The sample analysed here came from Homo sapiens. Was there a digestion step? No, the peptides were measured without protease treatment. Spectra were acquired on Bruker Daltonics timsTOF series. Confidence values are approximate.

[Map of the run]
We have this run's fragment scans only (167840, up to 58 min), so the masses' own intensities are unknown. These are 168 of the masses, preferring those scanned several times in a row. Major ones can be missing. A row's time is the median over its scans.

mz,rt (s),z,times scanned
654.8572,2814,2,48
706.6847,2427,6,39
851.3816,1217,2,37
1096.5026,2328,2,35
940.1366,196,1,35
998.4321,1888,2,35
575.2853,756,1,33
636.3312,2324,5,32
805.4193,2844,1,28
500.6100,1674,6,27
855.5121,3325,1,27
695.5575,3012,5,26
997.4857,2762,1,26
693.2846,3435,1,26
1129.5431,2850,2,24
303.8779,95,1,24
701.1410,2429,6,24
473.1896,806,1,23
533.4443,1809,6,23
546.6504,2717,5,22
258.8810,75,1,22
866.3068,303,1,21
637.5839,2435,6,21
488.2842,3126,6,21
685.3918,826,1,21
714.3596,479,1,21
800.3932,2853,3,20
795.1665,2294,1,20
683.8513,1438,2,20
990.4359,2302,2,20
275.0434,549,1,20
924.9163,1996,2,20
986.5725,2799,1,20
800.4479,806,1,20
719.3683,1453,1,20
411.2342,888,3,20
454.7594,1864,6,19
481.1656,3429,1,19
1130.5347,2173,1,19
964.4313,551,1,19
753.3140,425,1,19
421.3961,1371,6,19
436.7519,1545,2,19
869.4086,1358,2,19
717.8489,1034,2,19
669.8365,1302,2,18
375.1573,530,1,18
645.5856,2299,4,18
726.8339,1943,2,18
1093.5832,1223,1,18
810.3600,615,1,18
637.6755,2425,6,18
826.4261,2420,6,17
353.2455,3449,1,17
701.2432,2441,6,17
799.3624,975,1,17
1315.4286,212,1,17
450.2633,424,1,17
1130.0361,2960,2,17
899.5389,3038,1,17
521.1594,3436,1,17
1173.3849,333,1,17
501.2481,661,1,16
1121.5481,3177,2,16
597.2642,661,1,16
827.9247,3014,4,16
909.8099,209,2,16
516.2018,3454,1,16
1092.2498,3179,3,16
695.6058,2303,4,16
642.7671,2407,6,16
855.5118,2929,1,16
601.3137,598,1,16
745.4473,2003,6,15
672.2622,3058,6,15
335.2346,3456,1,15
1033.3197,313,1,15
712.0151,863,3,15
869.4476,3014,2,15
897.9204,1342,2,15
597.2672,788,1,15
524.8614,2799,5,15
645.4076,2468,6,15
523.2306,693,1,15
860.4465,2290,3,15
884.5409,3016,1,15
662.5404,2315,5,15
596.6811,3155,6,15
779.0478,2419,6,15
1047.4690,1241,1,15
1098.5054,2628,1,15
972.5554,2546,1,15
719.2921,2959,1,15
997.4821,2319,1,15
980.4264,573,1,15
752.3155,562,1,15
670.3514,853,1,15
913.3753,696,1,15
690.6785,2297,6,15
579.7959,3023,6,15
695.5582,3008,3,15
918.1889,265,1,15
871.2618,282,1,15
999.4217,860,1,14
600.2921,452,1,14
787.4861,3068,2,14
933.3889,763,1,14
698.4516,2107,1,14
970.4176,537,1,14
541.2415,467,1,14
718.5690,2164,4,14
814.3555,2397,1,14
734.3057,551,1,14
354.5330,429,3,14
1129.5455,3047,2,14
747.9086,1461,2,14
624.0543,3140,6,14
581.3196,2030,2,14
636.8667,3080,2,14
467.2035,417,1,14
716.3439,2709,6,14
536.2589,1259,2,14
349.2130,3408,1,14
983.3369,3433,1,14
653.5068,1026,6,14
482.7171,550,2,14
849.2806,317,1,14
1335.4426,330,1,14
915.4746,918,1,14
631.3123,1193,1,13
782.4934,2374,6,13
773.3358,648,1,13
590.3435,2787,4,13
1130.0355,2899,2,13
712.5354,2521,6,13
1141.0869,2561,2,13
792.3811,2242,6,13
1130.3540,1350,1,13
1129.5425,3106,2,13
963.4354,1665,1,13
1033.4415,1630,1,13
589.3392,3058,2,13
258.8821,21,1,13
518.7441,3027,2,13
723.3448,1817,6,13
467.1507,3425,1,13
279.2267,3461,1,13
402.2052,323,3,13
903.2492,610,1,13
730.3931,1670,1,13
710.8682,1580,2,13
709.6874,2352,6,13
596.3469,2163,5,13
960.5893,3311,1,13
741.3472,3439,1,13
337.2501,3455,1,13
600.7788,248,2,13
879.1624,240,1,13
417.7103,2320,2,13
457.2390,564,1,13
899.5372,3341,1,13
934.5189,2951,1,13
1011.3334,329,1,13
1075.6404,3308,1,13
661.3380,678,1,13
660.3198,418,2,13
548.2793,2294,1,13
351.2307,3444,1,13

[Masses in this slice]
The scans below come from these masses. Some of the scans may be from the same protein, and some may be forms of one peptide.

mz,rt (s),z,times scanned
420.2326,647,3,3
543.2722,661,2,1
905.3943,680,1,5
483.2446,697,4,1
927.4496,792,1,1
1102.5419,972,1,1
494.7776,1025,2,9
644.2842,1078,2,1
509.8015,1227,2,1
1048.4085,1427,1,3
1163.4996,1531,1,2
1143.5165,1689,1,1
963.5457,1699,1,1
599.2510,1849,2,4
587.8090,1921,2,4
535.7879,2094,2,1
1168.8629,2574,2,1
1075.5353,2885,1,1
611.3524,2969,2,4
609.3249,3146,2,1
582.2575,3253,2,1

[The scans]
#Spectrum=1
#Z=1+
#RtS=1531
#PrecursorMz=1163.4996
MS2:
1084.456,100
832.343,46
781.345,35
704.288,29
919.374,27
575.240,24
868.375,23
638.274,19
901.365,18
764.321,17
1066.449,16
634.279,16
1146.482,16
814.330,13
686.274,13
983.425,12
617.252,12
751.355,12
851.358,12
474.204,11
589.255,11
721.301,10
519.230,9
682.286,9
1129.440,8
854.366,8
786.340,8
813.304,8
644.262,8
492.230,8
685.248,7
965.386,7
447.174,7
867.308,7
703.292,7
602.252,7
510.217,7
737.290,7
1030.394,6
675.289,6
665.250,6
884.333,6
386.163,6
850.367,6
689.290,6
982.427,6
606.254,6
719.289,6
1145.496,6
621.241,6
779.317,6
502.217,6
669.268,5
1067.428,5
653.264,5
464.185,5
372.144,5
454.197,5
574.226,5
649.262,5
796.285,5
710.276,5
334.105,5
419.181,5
Plausible peptides:
#1 YVADANFSNY | high
Peak assignments:
372.144 int(ADAN)
617.252 b6-17
634.279 b6
644.262 y5
764.321 b7-17
781.345 b7
813.304 y7-17
850.367 b8-18
851.358 b8-17
868.375 b8
884.333 y8-17
901.365 y8
965.386 b9-17
982.427 b9

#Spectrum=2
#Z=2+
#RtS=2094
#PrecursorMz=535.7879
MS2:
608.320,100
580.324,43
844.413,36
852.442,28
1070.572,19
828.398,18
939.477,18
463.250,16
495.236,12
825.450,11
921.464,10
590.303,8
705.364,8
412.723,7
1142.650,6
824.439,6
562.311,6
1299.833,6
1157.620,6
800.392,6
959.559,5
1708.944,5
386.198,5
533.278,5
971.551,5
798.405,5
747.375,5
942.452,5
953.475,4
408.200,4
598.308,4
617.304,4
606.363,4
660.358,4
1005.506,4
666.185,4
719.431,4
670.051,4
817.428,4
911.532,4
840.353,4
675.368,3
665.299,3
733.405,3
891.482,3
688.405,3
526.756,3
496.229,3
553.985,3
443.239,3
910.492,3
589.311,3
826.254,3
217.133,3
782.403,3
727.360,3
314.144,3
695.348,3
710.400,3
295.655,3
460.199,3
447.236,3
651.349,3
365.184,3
Plausible peptides:
#1 NRHSLPFSL | fairly high
Peak assignments:
295.655 b5-18^2
408.200 b3
463.250 y4
495.236 b4
580.324 a5
590.303 b5-18
608.320 b5
705.364 b6
782.403 y7-18
824.439 a7
852.442 b7
921.464 b8-18
939.477 b8
1070.572 precursor

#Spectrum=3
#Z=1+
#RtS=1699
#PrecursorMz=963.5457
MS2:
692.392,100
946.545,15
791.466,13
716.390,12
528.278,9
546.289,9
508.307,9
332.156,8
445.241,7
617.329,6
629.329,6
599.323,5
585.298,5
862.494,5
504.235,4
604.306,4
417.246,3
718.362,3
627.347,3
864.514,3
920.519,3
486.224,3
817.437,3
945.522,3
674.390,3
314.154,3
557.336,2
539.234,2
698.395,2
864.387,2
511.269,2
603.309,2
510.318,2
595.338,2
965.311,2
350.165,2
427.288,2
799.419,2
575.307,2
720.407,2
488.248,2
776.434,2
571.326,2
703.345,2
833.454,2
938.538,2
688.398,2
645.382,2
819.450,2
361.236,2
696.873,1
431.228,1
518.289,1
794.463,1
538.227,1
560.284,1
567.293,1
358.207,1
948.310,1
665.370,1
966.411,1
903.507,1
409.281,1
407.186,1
Plausible peptides:
#1 TAVPSFLTK | high
Peak assignments:
332.156 int(PSF)
431.228 int(VPSF)
445.241 int(PSFL)
508.307 y4
546.289 int(PSFLT)
575.307 a6
585.298 b6-18
595.338 y5
603.309 b6
688.398 a7
692.392 y6
716.390 b7
799.419 b8-18
817.437 b8
862.494 y8
945.522 precursor-18

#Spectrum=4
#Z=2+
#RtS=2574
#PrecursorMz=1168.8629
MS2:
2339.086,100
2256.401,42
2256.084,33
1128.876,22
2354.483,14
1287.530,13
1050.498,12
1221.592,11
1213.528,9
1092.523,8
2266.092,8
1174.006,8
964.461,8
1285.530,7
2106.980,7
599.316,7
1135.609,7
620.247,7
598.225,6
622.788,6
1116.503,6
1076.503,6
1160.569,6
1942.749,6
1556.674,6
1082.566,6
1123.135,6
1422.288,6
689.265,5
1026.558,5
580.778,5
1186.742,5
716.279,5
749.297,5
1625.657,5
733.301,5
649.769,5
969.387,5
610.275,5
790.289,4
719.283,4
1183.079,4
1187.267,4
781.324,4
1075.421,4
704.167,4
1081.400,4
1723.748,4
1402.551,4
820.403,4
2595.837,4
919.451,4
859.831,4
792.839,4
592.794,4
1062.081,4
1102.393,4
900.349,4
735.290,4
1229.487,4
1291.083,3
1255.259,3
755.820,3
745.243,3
Plausible peptides: unidentified

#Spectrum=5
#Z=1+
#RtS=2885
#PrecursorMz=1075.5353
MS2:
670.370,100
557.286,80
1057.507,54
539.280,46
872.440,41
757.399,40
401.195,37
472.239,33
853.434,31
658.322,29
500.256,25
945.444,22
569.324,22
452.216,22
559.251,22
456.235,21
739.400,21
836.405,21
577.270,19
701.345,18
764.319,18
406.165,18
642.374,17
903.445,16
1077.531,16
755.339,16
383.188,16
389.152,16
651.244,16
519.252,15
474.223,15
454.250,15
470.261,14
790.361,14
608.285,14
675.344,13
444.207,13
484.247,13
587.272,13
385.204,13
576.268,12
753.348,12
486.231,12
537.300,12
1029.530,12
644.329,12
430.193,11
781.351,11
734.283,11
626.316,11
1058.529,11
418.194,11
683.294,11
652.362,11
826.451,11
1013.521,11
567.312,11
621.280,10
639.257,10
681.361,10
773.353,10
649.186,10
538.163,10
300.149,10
Plausible peptides:
#1 TALDVGLSNW | high
Peak assignments:
300.149 int(ALD)
385.204 int(LDVG)
401.195 b4
406.165 y3
500.256 b5
519.252 y4
539.280 b6-18
557.286 b6
559.251 y5-17
576.268 y5
642.374 a7
652.362 b7-18
658.322 y6-17
670.370 b7
675.344 y6
739.400 b8-18
757.399 b8
773.353 y7-17
790.361 y7
853.434 b9-18
903.445 y8
1057.507 precursor-18

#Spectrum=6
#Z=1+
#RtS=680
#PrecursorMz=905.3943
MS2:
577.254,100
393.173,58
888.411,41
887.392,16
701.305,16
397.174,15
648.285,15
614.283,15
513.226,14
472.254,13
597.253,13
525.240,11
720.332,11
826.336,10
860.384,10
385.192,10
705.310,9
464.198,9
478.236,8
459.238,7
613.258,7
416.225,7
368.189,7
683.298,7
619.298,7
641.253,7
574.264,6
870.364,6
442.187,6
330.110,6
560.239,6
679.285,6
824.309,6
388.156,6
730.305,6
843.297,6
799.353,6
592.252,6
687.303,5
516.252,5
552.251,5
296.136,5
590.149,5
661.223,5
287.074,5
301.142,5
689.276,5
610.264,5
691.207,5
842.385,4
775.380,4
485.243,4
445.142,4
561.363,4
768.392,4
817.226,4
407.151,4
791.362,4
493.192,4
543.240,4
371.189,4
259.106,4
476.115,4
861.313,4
Plausible peptides:
#1 AEGAPSPNY | high
Peak assignments:
393.173 y3
513.226 b6
560.239 y5-17
577.254 y5
592.252 b7-18
610.264 b7
648.285 y6
687.303 y7-18
705.310 y7
887.392 precursor-18

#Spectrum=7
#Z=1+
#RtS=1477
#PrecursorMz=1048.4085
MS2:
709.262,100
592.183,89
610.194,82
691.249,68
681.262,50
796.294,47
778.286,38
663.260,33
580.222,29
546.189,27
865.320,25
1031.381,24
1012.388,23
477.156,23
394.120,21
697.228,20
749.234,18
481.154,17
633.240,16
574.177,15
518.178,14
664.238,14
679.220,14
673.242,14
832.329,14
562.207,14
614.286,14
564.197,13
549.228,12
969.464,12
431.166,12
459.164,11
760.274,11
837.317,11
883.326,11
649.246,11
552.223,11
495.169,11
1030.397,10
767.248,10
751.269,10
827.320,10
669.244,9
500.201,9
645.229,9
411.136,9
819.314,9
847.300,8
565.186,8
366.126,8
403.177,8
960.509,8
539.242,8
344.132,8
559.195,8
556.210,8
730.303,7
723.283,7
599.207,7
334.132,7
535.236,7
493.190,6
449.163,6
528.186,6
Plausible peptides:
#1 ESYDDVSSF | high
Peak assignments:
366.126 int(SYD)
394.120 int(YDD)
477.156 b4-18
481.154 int(SYDD)
493.190 int(YDDV)
495.169 b4
592.183 b5-18
610.194 b5
681.262 a6
691.249 b6-18
709.262 b6
778.286 b7-18
796.294 b7
832.329 y7
865.320 b8-18
883.326 b8
1030.397 precursor-18
1031.381 precursor-17

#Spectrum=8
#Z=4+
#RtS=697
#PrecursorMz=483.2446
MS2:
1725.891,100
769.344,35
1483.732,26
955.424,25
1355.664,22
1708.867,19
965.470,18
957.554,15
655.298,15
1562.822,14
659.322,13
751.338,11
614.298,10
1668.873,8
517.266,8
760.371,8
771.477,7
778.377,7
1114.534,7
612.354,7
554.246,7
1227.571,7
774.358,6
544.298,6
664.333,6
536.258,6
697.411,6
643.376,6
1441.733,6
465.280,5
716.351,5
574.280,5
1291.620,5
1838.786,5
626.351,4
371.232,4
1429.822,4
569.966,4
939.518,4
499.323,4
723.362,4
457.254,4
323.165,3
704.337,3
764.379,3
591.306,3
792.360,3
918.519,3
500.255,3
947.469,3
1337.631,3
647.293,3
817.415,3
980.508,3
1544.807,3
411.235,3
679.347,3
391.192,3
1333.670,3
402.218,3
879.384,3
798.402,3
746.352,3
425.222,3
Plausible peptides:
#1 GFGGKKKGSKWNTRESY | fairly high
Peak assignments:
371.232 int(GGKK)
402.218 int(SKW)
554.246 y4
655.298 y5
751.338 y6-18
769.344 y6
955.424 y7
957.554 b10-18
1227.571 y10
1355.664 y11
1668.873 y14
1708.867 y15-17
1725.891 y15

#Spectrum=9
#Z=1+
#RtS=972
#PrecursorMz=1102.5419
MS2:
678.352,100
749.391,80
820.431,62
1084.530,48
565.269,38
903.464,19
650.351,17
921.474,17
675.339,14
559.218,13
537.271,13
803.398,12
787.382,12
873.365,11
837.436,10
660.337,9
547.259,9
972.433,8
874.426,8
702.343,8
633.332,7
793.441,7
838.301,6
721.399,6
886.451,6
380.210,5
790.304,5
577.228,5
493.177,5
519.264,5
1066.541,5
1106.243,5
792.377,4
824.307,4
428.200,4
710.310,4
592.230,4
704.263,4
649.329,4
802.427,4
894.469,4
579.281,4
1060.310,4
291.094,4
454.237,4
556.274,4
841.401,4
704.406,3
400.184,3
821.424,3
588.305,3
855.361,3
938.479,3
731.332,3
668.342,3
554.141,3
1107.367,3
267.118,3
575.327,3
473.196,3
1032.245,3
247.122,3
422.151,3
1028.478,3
Plausible peptides:
#1 EVAQHLAATY | high
Peak assignments:
537.271 a5
547.259 b5-18
565.269 b5
650.351 a6
660.337 b6-18
675.339 y6
678.352 b6
721.399 a7
749.391 b7
802.427 b8-18
803.398 y7
820.431 b8
821.424 b8+i
874.426 y8
903.464 b9-18
921.474 b9
1084.530 precursor-18

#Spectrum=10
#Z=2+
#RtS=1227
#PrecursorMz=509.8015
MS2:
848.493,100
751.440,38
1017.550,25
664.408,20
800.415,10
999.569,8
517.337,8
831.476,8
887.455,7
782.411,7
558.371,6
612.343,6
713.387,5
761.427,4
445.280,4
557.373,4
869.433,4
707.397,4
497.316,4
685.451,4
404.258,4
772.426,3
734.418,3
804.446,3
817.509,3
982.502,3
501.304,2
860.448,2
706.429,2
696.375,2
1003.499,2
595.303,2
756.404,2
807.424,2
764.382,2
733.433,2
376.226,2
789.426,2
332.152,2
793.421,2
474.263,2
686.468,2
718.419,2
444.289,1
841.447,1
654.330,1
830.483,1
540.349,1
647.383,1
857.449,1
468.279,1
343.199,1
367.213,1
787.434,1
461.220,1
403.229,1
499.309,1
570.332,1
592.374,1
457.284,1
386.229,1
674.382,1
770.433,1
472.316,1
Plausible peptides:
#1 AVPSFLTKR | high
Peak assignments:
332.152 int(PSF)
376.226 y6^2
404.258 y3
517.337 y4
647.383 y5-17
664.408 y5
674.382 int(PSFLTK)
733.433 y6-18
734.418 y6-17
751.440 y6
830.483 y7-18
848.493 y7

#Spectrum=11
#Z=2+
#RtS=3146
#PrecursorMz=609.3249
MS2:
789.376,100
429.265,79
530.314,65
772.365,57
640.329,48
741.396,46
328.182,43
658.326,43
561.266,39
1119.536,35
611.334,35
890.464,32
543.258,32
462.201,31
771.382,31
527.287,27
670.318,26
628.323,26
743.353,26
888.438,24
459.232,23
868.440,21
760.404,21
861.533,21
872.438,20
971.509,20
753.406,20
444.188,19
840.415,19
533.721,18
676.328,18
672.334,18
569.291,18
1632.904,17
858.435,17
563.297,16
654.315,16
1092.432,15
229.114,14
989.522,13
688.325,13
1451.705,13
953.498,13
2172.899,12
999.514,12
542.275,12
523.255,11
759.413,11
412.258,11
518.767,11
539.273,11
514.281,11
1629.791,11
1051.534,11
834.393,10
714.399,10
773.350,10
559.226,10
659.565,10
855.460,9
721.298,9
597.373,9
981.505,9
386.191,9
Plausible peptides:
#1 DIVMTQTPLSL | high
Peak assignments:
229.114 b2
328.182 b3
429.265 y4
459.232 b4
462.201 int(MTQT)
530.314 y5
670.318 b6-18
688.325 b6
741.396 y7-18
759.413 y7
789.376 b7
872.438 y8-18
890.464 y8
971.509 y9-18
981.505 b9-18
989.522 y9
999.514 b9

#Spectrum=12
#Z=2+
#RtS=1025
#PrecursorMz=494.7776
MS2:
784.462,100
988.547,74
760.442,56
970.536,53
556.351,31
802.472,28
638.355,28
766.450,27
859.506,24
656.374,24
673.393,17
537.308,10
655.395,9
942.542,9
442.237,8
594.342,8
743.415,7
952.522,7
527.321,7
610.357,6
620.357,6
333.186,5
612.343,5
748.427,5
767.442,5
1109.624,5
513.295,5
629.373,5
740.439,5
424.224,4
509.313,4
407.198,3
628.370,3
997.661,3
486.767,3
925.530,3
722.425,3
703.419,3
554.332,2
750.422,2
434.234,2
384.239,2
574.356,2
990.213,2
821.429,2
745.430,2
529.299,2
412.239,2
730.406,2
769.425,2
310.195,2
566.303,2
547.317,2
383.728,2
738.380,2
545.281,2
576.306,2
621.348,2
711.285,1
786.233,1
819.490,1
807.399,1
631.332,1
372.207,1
Plausible peptides:
#1 EVGRITKW | high
Peak assignments:
333.186 y2
372.207 y6-17^2
383.728 b7-18^2
424.224 b4-18
434.234 y3
442.237 b4
529.299 y4-18
537.308 b5-18
547.317 y4
628.370 a6
638.355 b6-18
656.374 b6
703.419 y5
743.415 y6-17
760.442 y6
766.450 b7-18
767.442 b7-17
784.462 b7
859.506 y7
988.547 precursor

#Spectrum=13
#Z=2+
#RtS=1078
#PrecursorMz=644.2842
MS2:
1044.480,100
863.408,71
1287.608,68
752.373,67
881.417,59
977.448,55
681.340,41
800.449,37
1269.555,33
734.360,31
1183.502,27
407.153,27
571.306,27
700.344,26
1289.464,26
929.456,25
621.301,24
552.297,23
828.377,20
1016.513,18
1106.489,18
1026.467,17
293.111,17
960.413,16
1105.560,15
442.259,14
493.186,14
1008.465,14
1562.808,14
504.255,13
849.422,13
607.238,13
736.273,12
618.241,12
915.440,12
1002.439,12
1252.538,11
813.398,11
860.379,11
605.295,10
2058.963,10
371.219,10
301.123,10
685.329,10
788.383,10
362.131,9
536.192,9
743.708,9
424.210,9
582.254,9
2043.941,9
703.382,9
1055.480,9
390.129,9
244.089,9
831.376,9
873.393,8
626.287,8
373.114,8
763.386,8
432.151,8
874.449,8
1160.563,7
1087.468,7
Plausible peptides:
#1 NEYEAEKIEY | high
Peak assignments:
244.089 b2
293.111 y2-18
390.129 b3-17
407.153 b3
442.259 int(AEKI)
493.186 int(EYEA)
536.192 b4
552.297 y4
681.340 y5
734.360 y6-18
736.273 b6
752.373 y6
863.408 y7-18
881.417 y7
960.413 b8-17
977.448 b8
1026.467 y8-18
1044.480 y8
1106.489 b9

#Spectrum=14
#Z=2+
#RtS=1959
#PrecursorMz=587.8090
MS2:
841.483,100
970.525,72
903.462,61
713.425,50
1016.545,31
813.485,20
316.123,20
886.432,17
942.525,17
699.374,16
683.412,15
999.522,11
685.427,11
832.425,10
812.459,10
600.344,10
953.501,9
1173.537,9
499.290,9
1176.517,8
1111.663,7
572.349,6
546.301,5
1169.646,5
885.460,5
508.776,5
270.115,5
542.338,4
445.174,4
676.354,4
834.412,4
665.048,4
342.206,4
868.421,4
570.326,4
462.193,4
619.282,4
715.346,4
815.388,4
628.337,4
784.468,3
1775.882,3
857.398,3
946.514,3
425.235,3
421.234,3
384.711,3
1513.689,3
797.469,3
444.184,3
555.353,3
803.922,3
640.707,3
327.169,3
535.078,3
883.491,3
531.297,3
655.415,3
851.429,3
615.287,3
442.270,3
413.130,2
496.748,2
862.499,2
Plausible peptides:
#1 SAIARTLQEW | high
Peak assignments:
316.123 y2-18
442.270 int(IART)
444.184 y3-18
462.193 y3
499.290 b5
508.776 y8^2
572.349 a6
600.344 b6
685.427 a7
713.425 b7
813.485 a8
832.425 y6
841.483 b8
886.432 y7-17
903.462 y7
942.525 a9
953.501 b9-17
970.525 b9
999.522 y8-17
1016.545 y8

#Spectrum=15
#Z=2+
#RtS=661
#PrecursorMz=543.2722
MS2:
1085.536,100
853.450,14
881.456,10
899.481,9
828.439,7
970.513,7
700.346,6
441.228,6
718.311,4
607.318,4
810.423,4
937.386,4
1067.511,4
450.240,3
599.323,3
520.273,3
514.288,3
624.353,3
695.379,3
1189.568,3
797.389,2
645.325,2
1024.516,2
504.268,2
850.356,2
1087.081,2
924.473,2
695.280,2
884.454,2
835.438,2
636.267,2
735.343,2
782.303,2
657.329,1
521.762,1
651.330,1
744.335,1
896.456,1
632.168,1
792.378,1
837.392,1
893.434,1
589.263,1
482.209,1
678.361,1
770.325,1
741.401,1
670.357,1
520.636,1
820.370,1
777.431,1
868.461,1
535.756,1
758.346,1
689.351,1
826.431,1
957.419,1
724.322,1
Plausible peptides:
#1 DAAKRGPGGAW | high
Peak assignments:
441.228 b10^2
450.240 y9^2
599.323 b6
678.361 b7-18
700.346 y7
810.423 b9
828.439 y8
853.450 a10
881.456 b10
899.481 y9
970.513 y10
1085.536 precursor

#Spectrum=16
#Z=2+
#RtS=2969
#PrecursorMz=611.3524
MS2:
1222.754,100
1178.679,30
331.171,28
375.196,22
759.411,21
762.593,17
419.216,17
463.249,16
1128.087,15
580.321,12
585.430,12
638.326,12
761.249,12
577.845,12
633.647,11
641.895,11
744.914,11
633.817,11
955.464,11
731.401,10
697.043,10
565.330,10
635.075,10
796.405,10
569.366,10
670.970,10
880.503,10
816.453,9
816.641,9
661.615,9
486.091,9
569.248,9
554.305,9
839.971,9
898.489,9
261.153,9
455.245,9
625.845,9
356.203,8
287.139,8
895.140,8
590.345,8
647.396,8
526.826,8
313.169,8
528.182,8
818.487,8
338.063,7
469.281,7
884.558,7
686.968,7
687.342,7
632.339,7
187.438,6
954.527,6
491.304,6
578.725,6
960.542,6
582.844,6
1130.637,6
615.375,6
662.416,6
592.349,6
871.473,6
Plausible peptides: unassigned

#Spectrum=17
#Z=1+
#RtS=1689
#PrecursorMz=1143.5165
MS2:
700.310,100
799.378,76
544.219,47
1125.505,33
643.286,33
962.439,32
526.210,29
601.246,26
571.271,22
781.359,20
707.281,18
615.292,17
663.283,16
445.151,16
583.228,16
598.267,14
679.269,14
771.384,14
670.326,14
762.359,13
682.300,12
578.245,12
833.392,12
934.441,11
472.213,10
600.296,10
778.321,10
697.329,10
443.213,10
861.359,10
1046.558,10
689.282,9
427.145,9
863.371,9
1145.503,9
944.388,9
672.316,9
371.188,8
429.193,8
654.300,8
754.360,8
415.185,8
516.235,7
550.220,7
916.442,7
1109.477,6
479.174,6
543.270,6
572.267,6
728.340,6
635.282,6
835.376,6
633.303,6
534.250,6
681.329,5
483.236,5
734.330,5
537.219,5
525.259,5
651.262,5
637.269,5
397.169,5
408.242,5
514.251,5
Plausible peptides:
#1 VEAEDVGVYY | high
Peak assignments:
371.188 int(DVGV)
429.193 b4
445.151 int(EAED)
526.210 b5-18
544.219 b5
600.296 y5
615.292 a6
643.286 b6
672.316 a7
682.300 b7-18
700.310 b7
771.384 a8
781.359 b8-18
799.378 b8
934.441 a9
962.439 b9
1125.505 precursor-18

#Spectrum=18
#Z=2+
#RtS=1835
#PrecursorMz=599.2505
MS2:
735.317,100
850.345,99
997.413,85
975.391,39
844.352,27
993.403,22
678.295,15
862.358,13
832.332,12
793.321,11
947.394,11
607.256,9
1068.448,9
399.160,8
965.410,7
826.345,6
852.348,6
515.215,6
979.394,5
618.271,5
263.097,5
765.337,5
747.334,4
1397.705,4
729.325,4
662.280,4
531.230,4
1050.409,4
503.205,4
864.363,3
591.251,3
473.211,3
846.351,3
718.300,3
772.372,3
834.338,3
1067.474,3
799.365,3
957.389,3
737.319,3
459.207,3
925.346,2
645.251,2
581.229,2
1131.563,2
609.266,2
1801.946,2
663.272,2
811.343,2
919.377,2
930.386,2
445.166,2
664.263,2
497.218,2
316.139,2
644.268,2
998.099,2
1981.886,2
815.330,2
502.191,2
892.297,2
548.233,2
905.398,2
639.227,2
Plausible peptides:
#1 EAFDGARDMW | high
Peak assignments:
263.097 int(FD)
445.166 b4-18
502.191 b5-18
607.256 y4
678.295 y5
718.300 y6-17
729.325 b7-18
735.317 y6
747.334 b7
832.332 y7-18
844.352 b8-18
850.345 y7
862.358 b8
965.410 a9
975.391 b9-18
979.394 y8-18
993.403 b9
997.413 y8
1068.448 y9

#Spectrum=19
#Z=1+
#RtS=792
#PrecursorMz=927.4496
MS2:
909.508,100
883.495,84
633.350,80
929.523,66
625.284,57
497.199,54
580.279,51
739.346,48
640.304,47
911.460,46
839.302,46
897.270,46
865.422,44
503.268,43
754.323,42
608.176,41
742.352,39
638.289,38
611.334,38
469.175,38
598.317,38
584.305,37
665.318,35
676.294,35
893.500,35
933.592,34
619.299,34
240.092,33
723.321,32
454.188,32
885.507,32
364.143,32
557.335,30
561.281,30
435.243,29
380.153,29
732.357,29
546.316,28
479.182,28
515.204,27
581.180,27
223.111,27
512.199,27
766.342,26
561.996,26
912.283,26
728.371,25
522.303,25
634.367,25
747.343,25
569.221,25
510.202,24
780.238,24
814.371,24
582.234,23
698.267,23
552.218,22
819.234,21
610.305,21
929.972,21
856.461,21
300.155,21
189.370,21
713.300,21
Plausible peptides:
#1 MYSGAKTGL | fairly high
Peak assignments:
510.202 b5
546.316 y6
633.350 y7
638.289 b6
739.346 b7

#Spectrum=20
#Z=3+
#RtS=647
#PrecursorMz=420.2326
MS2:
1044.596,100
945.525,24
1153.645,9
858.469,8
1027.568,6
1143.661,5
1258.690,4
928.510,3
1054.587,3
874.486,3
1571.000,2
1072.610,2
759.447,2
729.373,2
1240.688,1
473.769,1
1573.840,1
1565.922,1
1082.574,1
Plausible peptides:
#1 DVVAKRTRQW | high
Peak assignments:
729.373 y5-17
874.486 y6
928.510 y7-17
945.525 y7
1027.568 y8-17
1044.596 y8
1054.587 b9
1143.661 y9
1258.690 precursor

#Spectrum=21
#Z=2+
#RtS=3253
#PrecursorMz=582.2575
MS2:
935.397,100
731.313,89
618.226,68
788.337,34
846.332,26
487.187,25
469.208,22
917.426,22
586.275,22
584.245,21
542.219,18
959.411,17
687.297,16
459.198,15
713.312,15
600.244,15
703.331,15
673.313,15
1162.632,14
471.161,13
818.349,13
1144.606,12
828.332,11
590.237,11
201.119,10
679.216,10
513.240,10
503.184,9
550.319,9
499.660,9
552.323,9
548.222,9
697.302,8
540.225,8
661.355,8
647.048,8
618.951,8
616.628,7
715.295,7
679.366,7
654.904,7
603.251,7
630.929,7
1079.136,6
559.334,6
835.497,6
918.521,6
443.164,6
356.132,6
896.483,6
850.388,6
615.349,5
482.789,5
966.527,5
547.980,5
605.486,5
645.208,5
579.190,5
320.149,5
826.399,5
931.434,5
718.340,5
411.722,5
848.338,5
Plausible peptides:
#1 DLFDSHMLW | high
Peak assignments:
201.119 a2
356.132 int(SHM)
459.198 y7-18^2
471.161 int(DSHM)
487.187 int(FDSH)
586.275 y4
673.313 y5
687.297 a6
697.302 b6-18
715.295 b6
788.337 y6
818.349 a7
828.332 b7-18
846.332 b7
931.434 a8
935.397 y7
959.411 b8

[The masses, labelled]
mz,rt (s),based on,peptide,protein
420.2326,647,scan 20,DVVAKRTRQW,FYTTD1
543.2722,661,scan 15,DAAKRGPGGAW,SAA2 (or a close relative)
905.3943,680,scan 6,AEGAPSPNY,CBL
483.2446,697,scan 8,GFGGKKKGSKWNTRESY,EBNA1BP2
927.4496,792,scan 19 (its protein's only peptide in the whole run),MYSGAKTGL,BUD13 (rests on one peptide)
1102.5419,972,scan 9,EVAQHLAATY,GPD2
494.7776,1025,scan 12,EVGRITKW,ERN1
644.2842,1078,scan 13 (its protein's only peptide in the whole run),NEYEAEKIEY,SMARCE1 (rests on one peptide)
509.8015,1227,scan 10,AVPSFLTKR,FYTTD1
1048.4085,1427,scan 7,ESYDDVSSF,EBNA1BP2
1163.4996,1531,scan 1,YVADANFSNY,TENT5A
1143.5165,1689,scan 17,VEAEDVGVYY,IGKV2D-29 (or a close relative)
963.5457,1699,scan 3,TAVPSFLTK,FYTTD1
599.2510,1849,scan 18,EAFDGARDMW,SAA2 (or a close relative)
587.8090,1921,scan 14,SAIARTLQEW,COPS7A
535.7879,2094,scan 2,NRHSLPFSL,CBL
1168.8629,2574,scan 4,unassigned,-
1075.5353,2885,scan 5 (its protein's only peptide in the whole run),TALDVGLSNW,SLC35C2 (rests on one peptide)
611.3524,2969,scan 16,unassigned,-
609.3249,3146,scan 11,DIVMTQTPLSL,IGKV2D-29 (or a close relative)
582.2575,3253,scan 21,DLFDSHMLW,DCAF8

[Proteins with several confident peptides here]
- Scans 2 and 6: 2 peptides of E3 ubiquitin-protein ligase CBL (CBL, P22681). These scans cover residues 447-455 and 616-624 of its 906 residues.
- Scans 3, 10 and 20: 3 peptides of UAP56-interacting factor (FYTTD1, Q96QD9). These scans cover residues 211-220 and 253-262 of its 318 residues.
- Scans 7 and 8: 2 peptides of Probable rRNA-processing protein EBP2 (EBNA1BP2, Q99848). These scans cover residues 249-271 of its 306 residues.
- Scans 11 and 17: 2 peptides of Immunoglobulin kappa variable 2D-29 (IGKV2D-29, A0A075B6S2). These scans cover residues 21-31 and 103-112 of its 120 residues. Each could also come from a close relative.
- Scans 15 and 18: 2 peptides of Serum amyloid A-2 protein (SAA2, P0DJI9). These scans cover residues 27-36 and 61-71 of its 122 residues. Each could also come from a close relative.